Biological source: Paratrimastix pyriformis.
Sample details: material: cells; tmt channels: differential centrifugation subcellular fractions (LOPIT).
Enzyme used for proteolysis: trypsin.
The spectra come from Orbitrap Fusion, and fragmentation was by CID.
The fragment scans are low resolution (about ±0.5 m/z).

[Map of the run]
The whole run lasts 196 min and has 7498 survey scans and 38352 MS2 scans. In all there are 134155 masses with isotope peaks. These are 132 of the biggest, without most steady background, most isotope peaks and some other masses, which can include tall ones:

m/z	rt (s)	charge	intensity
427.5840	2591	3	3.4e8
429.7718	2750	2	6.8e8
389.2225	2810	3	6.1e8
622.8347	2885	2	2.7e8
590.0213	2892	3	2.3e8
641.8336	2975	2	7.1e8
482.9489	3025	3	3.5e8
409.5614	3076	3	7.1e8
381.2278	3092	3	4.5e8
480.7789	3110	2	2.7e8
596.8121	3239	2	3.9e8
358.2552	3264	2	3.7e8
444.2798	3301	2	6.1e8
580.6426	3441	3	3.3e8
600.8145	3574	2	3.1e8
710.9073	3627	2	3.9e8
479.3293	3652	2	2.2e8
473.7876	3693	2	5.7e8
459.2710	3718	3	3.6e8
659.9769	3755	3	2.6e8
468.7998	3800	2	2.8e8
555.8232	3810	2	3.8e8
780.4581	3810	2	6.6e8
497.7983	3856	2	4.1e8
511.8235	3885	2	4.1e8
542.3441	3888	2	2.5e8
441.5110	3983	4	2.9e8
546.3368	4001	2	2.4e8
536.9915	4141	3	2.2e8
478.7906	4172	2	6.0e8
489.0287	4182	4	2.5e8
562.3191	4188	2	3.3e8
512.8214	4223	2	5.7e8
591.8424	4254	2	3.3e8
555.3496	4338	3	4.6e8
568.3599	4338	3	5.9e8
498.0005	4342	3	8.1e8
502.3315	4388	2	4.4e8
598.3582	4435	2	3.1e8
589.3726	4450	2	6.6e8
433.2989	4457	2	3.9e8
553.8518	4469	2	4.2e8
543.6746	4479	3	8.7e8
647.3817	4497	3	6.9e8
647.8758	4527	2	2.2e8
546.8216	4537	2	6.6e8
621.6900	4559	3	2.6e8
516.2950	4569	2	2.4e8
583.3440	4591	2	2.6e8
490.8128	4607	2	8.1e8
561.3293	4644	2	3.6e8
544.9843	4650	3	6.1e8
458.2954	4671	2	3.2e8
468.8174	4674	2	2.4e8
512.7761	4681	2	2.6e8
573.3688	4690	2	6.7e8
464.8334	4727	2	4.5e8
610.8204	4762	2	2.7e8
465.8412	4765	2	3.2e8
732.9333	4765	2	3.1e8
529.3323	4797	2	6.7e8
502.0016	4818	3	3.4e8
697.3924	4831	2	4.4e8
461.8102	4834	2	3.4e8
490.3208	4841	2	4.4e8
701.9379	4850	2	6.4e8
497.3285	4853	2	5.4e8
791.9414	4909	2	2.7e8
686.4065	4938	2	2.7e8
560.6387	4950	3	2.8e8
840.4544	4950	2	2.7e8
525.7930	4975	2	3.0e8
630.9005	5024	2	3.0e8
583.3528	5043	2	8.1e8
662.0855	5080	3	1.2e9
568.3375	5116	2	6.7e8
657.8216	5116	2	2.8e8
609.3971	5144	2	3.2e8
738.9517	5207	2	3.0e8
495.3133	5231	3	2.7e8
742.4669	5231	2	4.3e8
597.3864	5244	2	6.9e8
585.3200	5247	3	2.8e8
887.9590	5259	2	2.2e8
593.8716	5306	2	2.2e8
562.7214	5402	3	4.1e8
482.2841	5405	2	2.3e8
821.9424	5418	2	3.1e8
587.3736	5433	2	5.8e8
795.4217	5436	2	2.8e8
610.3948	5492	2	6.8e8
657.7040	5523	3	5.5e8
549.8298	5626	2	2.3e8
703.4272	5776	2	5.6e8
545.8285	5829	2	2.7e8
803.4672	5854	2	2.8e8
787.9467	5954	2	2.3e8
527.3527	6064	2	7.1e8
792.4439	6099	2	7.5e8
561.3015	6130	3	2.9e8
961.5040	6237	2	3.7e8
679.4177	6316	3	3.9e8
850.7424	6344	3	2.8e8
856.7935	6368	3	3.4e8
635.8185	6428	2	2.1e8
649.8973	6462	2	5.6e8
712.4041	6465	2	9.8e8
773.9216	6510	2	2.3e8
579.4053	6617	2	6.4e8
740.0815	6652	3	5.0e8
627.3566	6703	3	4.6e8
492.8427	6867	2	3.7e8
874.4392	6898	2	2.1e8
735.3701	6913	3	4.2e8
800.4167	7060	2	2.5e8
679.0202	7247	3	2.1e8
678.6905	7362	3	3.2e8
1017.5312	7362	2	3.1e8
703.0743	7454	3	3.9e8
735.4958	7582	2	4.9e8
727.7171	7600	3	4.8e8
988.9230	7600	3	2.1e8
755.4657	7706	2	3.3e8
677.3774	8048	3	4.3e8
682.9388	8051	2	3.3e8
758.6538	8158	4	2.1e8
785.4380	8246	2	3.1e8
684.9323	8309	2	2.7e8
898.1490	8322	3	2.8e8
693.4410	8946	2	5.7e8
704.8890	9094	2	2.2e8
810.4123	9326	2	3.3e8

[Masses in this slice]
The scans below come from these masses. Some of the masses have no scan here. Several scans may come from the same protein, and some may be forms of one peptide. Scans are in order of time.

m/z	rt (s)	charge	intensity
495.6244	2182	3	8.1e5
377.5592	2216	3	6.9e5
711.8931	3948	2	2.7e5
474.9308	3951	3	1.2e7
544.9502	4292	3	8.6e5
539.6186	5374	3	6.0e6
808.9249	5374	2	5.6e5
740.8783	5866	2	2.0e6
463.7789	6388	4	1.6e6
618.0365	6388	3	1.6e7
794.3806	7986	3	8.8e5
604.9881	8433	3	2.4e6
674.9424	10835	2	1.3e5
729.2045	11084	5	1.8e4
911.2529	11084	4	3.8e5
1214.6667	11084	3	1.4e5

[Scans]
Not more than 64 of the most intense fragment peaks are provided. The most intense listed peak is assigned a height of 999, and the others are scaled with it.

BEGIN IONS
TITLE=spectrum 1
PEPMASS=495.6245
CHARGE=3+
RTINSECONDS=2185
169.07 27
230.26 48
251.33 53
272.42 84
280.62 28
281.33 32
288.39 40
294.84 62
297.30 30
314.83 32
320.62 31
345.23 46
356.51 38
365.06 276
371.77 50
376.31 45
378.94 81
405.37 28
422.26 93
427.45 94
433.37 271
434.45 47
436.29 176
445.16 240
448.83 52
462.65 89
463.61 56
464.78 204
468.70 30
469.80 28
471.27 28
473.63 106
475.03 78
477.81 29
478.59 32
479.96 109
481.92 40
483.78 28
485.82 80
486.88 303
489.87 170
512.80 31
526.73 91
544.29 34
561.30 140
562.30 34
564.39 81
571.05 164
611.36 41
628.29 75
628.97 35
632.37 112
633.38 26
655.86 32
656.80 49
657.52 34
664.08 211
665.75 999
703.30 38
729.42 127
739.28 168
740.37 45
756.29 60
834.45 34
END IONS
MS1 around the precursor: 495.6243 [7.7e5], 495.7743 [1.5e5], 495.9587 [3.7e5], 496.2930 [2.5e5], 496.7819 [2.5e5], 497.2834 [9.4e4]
Call: [TMT6plex]-DRSPAPAQGK[TMT6plex] [confident]
From: Chromatin-remodeling complex ATPase chain Iswi (PAPYR_10354, A0ABQ8UDD0)
Peaks accounted for:
365.06	y5++
433.37	y2+
489.87	precursor-H2O+++
571.05	y9++
561.30	y3+
729.42	y5+
632.37	y4+
427.45	b6++
526.73	b8++
462.65	b7++
378.94	b5++
756.29	b5+
434.45	y2+ isotope
345.23	b1+
376.31	y1+
562.30	y3+ isotope
633.38	y4+ isotope

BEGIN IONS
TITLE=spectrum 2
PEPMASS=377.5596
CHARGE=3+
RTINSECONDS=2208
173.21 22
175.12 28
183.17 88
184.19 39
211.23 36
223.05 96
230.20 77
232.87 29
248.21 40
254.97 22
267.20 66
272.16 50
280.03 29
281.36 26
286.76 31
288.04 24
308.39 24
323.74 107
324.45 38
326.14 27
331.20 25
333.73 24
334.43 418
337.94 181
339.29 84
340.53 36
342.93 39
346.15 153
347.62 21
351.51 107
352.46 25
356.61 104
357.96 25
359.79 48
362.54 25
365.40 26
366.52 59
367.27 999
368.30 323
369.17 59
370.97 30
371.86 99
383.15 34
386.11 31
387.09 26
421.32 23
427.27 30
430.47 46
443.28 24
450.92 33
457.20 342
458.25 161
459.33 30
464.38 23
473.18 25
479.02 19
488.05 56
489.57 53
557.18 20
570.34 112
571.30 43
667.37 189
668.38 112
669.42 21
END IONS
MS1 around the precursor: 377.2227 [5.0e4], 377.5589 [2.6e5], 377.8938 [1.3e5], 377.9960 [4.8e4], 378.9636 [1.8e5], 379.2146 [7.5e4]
Call: [TMT6plex]-HPPIANPR [confident]
From: Fungal lipase-like domain-containing protein (PAPYR_12405, A0ABQ8U6H4)
Peaks accounted for:
367.27	b1+
334.43	y6++
457.20	y4+
368.30	b1+ isotope
667.37	y6+
337.94	b4++
570.34	y5+
371.86	precursor-H2O+++
339.29	a1+
272.16	y2+
571.30	y5+ isotope
386.11	y3+
175.12	y1+

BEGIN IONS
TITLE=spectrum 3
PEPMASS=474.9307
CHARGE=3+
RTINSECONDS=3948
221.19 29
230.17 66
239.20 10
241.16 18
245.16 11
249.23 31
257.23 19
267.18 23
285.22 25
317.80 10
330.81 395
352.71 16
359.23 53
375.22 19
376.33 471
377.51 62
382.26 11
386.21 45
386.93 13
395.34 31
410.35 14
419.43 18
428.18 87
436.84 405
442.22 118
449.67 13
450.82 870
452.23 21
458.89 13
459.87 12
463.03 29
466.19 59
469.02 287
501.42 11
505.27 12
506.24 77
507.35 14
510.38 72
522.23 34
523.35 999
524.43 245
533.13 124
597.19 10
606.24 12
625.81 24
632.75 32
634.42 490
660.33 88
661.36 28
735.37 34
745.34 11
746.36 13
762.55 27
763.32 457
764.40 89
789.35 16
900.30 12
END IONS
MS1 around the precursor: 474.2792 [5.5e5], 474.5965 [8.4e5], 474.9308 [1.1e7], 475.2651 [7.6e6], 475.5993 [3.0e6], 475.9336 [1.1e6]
Call: [TMT6plex]-EFQEHFK[TMT6plex] [confident]
From: DNA-directed RNA polymerases I and III subunit RPAC1 (PAPYR_4274, A0ABQ8UMP2)
Peaks accounted for:
523.35	y2+
450.82	b5++
634.42	b3+
376.33	y1+
763.32	b4+
330.81	y3++
469.02	precursor-H2O+++
533.13	y6++
442.22	b5-NH3++ or b5-H2O++
764.40	b4+ isotope
660.33	y3+
377.51	y1+ isotope
386.21	y4-H2O++
395.34	y4++
661.36	y3+ isotope

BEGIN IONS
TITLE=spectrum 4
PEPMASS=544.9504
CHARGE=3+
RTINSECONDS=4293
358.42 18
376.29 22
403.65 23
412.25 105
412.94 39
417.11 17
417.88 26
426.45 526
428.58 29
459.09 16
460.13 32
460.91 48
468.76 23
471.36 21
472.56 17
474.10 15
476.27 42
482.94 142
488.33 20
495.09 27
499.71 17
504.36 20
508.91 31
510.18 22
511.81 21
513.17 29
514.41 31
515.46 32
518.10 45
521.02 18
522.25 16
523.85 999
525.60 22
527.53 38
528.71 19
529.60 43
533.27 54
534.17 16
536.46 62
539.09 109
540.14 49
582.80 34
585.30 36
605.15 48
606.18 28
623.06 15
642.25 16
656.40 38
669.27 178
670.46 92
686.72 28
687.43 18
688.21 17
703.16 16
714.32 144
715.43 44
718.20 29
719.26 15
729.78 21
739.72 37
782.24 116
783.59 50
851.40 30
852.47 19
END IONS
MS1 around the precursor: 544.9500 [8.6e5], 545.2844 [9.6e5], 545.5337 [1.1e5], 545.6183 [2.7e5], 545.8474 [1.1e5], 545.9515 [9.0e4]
Call: [TMT6plex]-QLNEHIEAM[Oxidation]FR [confident]
From: Glucose-6-phosphate isomerase (GPI, A0SNW8)
Peaks accounted for:
426.45	b5++
669.27	y5+
714.32	b4+
482.94	b6++
782.24	y6+
539.09	precursor-H2O+++
670.46	y5+ isotope
715.43	b4+ isotope
585.30	b3+
460.13	y7++
851.40	b5+
729.78	b10++
852.47	b5+ isotope

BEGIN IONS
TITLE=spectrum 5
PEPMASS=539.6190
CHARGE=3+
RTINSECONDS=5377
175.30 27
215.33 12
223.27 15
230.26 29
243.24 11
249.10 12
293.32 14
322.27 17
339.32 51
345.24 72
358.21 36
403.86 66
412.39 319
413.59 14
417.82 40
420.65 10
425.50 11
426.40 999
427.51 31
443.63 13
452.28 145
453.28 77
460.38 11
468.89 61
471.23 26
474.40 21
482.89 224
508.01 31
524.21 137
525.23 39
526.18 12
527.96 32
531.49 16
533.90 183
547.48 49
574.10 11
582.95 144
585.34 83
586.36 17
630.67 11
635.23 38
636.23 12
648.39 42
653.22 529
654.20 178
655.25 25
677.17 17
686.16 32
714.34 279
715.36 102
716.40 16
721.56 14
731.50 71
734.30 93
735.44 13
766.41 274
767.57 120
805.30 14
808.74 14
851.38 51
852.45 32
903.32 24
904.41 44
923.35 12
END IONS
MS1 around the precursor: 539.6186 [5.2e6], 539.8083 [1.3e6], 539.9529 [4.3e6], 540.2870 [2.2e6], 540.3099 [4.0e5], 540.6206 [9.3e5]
Against scan 4, the neutral mass is about 15.99 Da lighter. Shared peaks include scan 4's b3+, b4+, b5+, b5++ and b6++. Moved by the same mass, divided by the ion's charge: scan 4's y5+ to 653.22, y6+ to 766.41, y7++ to 452.28.
Call: [TMT6plex]-QLNEHIEAMFR [confident]
From: Glucose-6-phosphate isomerase (GPI, A0SNW8)
Peaks accounted for:
426.40	b5++
653.22	y5+
714.34	b4+
766.41	y6+
482.89	b6++
533.90	precursor-H2O+++
654.20	y5+ isotope
452.28	y7++
582.95	b8++
524.21	y4+
767.57	y6+ isotope
715.36	b4+ isotope
585.34	b3+
851.38	b5+
547.48	b7++
648.39	b9++
525.23	y4+ isotope
635.23	y5-H2O+
358.21	b1+
852.45	b5+ isotope
471.23	b2+
903.32	y7+
586.36	b3+ isotope
636.23	y5-H2O+ isotope

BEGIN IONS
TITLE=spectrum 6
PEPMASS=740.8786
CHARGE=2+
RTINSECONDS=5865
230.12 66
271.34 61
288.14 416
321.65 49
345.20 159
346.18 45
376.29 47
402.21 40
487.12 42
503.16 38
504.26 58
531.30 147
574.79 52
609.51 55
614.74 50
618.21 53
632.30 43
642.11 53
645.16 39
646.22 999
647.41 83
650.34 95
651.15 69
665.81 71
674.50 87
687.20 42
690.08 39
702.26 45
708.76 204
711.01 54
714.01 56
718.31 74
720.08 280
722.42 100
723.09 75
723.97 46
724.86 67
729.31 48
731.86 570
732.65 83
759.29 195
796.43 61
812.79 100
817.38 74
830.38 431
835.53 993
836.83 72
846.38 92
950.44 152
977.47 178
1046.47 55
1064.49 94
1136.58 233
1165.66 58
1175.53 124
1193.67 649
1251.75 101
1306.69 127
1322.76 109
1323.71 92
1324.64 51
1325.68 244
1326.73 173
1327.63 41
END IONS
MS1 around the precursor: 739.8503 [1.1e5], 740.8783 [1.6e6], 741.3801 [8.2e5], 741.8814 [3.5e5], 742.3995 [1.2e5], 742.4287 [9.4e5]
Call: [TMT6plex]-DGEDLAFSEIR [confident]
From: Chromatin-remodeling complex ATPase chain Iswi (PAPYR_10354, A0ABQ8UDD0)
Peaks accounted for:
646.22	b4+
835.53	y7+
1193.67	b9+
731.86	precursor-H2O++
830.38	b6+
288.14	y2+
1136.58	y10+
759.29	b5+
977.47	b7+
345.20	b1+
950.44	y8+
531.30	b3+
1306.69	b10+
1175.53	b9-H2O+
722.42	y6+
1064.49	b8+
647.41	b4+ isotope
817.38	y7-H2O+
504.26	y4+
1046.47	b8-H2O+
618.21	a4+
402.21	b2+

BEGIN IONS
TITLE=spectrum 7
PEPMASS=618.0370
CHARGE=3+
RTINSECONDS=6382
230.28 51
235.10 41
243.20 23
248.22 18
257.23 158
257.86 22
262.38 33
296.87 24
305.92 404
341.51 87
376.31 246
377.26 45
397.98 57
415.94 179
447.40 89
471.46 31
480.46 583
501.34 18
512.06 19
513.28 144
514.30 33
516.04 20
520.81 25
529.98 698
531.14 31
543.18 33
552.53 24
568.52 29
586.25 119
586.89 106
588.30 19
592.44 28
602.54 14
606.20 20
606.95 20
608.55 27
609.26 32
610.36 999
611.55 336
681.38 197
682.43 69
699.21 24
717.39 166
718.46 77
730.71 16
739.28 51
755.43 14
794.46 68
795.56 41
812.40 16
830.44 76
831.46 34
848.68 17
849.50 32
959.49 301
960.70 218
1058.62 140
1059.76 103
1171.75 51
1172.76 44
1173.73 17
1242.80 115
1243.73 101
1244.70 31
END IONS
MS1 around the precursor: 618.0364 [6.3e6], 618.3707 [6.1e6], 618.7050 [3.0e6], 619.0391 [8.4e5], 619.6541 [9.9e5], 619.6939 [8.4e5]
Call: [TMT6plex]-LSASEIEVLAPHK[TMT6plex] [confident]
From: Glucose-6-phosphate isomerase (GPI, A0SNW8)
Peaks accounted for:
610.36	y3+
529.98	b8++
480.46	b7++
305.92	y3++
611.55	y3+ isotope
959.49	b7+
376.31	y1+
681.38	y4+
415.94	b6++
717.39	b5+
257.23	y2++
513.28	y2+
1058.62	b8+
586.25	b9++
1242.80	b10+
1059.76	b8+ isotope
1243.73	b10+ isotope
447.40	y6++
341.51	y7+++ or y4++
718.46	b5+ isotope
830.44	b6+
682.43	y4+ isotope
794.46	y5+
1171.75	b9+
377.26	y1+ isotope
1172.76	b9+ isotope
795.56	y5+ isotope
831.46	b6+ isotope
514.30	y2+ isotope
568.52	y8++
592.44	y3-H2O+
520.81	b8-H2O++
588.30	b4+
501.34	b3+

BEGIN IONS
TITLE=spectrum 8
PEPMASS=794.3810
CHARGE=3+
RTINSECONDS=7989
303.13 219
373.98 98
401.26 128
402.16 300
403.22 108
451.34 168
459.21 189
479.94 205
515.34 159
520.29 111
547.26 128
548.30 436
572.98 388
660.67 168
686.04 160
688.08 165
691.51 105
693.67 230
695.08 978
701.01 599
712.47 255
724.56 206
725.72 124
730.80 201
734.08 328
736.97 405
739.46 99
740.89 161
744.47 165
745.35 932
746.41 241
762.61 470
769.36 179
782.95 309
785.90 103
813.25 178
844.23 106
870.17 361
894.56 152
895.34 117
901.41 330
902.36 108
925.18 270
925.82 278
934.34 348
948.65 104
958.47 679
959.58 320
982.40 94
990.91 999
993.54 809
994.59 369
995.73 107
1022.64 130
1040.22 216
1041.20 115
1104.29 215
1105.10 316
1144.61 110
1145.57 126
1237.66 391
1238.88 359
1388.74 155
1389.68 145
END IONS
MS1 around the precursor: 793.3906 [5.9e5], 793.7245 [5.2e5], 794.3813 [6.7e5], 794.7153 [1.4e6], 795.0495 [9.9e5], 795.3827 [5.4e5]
Call: [Acetyl]-MEVIQNHVPFWGGVGNDFHR [confident]
From: Fungal lipase-like domain-containing protein (PAPYR_12405, A0ABQ8U6H4)
Peaks accounted for:
990.91	y17++
695.08	y12++
745.35	y6+
993.54	b8+
958.47	y9+
1237.66	b10+
572.98	y10++
994.59	b8+ isotope
870.17	y15++
934.34	y16++
901.41	y8+
959.58	y9+ isotope
402.16	b3+
712.47	b11++
746.41	y6+ isotope
303.13	b2+
1040.22	y18++
1104.29	b19++
479.94	y9++
459.21	y3+
769.36	b13++
813.25	y14++
451.34	y8++
744.47	y13++
740.89	b12++
515.34	b4+
1388.74	y12+
894.56	b7+
1389.68	y12+ isotope
1144.61	y10+
902.36	y8+ isotope
403.22	b3+ isotope
739.46	b6-H2O+

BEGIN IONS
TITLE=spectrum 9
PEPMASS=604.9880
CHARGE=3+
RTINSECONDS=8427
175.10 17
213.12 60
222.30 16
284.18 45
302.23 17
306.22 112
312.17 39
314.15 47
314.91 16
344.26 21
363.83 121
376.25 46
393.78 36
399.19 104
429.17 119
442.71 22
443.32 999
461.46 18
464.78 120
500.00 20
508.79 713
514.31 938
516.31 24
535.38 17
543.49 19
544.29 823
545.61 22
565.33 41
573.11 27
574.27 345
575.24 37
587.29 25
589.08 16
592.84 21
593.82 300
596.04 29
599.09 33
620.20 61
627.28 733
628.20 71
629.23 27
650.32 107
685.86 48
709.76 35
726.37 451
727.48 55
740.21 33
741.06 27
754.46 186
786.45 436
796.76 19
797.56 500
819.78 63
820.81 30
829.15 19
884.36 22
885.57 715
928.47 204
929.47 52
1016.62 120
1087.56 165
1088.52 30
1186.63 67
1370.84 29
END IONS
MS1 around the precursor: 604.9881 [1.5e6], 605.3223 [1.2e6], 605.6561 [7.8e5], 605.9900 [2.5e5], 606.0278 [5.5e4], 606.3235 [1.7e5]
Call: [TMT6plex]-NVMPDVMAVLAHMR [confident]
From: Glucose-6-phosphate isomerase (GPI, A0SNW8)
Peaks accounted for:
443.32	y3+ or b2+
514.31	y4+
544.29	b8++
627.28	y5+
885.57	b6+
508.79	b7++
797.56	y7+
726.37	y6+
786.45	b5+
574.27	b3+
593.82	b9++
928.47	y8+
754.46	b12++
1087.56	b8+
363.83	y6++
1016.62	b7+
464.78	y8++
306.22	y2+
650.32	b10++
399.19	y7++
628.20	y5+ isotope
1186.63	b9+
727.48	y6+ isotope
929.47	y8+ isotope
314.15	y5++
575.24	b3+ isotope
599.09	precursor-H2O+++
1088.52	b8+ isotope
344.26	b1+
500.00	b7-H2O++
175.10	y1+

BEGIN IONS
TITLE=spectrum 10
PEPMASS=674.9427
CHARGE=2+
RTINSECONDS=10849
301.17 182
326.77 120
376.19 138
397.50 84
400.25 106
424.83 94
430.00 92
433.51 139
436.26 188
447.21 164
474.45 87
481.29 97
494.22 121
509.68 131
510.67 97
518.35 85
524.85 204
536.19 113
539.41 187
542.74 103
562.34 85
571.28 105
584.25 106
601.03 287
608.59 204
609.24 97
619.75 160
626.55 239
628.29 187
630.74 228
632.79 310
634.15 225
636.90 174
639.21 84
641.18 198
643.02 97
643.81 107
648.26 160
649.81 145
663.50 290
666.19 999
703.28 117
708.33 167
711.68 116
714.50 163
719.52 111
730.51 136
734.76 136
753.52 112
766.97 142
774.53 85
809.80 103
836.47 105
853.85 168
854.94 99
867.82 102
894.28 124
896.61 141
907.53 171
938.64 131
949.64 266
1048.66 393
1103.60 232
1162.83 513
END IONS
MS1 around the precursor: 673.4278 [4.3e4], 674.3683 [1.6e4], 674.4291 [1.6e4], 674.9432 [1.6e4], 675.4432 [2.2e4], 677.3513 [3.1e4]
Call: [TMT6plex]-LGLIPILVNPA [fairly confident]
From: DNA-directed RNA polymerases I and III subunit RPAC1 (PAPYR_4274, A0ABQ8UMP2)
Peaks accounted for:
666.19	precursor-H2O++
1162.83	b9+
1048.66	b8+
949.64	y9+ or b7+
626.55	b4+ or y6+
608.59	b4-H2O+
301.17	y3+
400.25	y4+ or b2+
836.47	y8+ or b6+

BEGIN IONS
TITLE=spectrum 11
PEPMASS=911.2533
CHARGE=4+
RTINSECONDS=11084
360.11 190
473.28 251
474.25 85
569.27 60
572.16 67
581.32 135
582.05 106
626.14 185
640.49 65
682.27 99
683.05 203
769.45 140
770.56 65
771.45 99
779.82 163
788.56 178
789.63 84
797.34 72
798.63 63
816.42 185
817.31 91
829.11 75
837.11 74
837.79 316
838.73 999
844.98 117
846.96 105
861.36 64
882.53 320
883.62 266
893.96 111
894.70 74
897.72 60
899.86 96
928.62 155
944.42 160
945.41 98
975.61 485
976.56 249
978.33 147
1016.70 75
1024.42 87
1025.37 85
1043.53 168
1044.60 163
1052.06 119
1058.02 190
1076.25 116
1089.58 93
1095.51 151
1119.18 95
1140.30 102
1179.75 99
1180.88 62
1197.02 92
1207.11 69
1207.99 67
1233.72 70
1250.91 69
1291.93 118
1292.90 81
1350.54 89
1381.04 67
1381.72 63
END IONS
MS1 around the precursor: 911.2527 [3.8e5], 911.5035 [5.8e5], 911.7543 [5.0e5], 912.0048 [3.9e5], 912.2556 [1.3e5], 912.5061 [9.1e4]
Call: [TMT6plex]-ILIAEIPTVAIETVYVENNTSVVQDEVLANR [confident]
From: DNA-directed RNA polymerases I and III subunit RPAC1 (PAPYR_4274, A0ABQ8UMP2)
Peaks accounted for:
975.61	y17++
882.53	b6+
473.28	y4+
360.11	y3+
816.42	y7+
1043.53	y9+
779.82	y14++
944.42	y8+
928.62	b15++
978.33	b16++
769.45	b5+
893.96	y16++
1140.30	y20++
1179.75	b9+
945.41	y8+ isotope
1197.02	y21++
817.31	y7+ isotope
474.25	y4+ isotope
1233.72	b10-NH3+
1207.11	b20++
770.56	b5+ isotope
640.49	b4+
1180.88	b9+ isotope
569.27	b3+

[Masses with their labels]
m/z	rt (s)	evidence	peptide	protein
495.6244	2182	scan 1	[TMT6plex]-DRSPAPAQGK[TMT6plex]	Chromatin-remodeling complex ATPase chain Iswi (A0ABQ8UDD0)
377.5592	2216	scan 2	[TMT6plex]-HPPIANPR	Fungal lipase-like domain-containing protein (A0ABQ8U6H4)
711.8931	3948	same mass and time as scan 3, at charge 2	[TMT6plex]-EFQEHFK[TMT6plex]	DNA-directed RNA polymerases I and III subunit RPAC1 (A0ABQ8UMP2)
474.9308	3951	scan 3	[TMT6plex]-EFQEHFK[TMT6plex]	DNA-directed RNA polymerases I and III subunit RPAC1 (A0ABQ8UMP2)
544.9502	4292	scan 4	[TMT6plex]-QLNEHIEAM[Oxidation]FR	GPI
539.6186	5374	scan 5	[TMT6plex]-QLNEHIEAMFR	GPI
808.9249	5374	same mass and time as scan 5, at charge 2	[TMT6plex]-QLNEHIEAMFR	GPI
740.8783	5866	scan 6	[TMT6plex]-DGEDLAFSEIR	Chromatin-remodeling complex ATPase chain Iswi (A0ABQ8UDD0)
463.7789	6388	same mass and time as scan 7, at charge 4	[TMT6plex]-LSASEIEVLAPHK[TMT6plex]	GPI
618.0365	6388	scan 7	[TMT6plex]-LSASEIEVLAPHK[TMT6plex]	GPI
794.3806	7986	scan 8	[Acetyl]-MEVIQNHVPFWGGVGNDFHR	Fungal lipase-like domain-containing protein (A0ABQ8U6H4)
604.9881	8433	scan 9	[TMT6plex]-NVMPDVMAVLAHMR	GPI
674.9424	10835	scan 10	[TMT6plex]-LGLIPILVNPA	DNA-directed RNA polymerases I and III subunit RPAC1 (A0ABQ8UMP2)
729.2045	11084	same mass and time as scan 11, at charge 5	[TMT6plex]-ILIAEIPTVAIETVYVENNTSVVQDEVLANR	DNA-directed RNA polymerases I and III subunit RPAC1 (A0ABQ8UMP2)
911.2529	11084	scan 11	[TMT6plex]-ILIAEIPTVAIETVYVENNTSVVQDEVLANR	DNA-directed RNA polymerases I and III subunit RPAC1 (A0ABQ8UMP2)
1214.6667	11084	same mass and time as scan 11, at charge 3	[TMT6plex]-ILIAEIPTVAIETVYVENNTSVVQDEVLANR	DNA-directed RNA polymerases I and III subunit RPAC1 (A0ABQ8UMP2)

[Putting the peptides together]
- Scans 1 and 6: 2 peptides of Chromatin-remodeling complex ATPase chain Iswi (PAPYR_10354, A0ABQ8UDD0). These scans cover residues 163-172 and 187-197 of its 1086 residues.
- Scans 2 and 8: 2 peptides of Fungal lipase-like domain-containing protein (PAPYR_12405, A0ABQ8U6H4). These scans cover residues 1-20 and 179-186 of its 232 residues.
- Scans 3, 10 and 11: 3 peptides of DNA-directed RNA polymerases I and III subunit RPAC1 (PAPYR_4274, A0ABQ8UMP2). These scans cover residues 48-54 and 83-124 of its 352 residues.
- Scans 4, 5, 7 and 9: 3 peptides of Glucose-6-phosphate isomerase (GPI, A0SNW8). These scans cover residues 68-78, 109-122 and 444-456 of its 548 residues.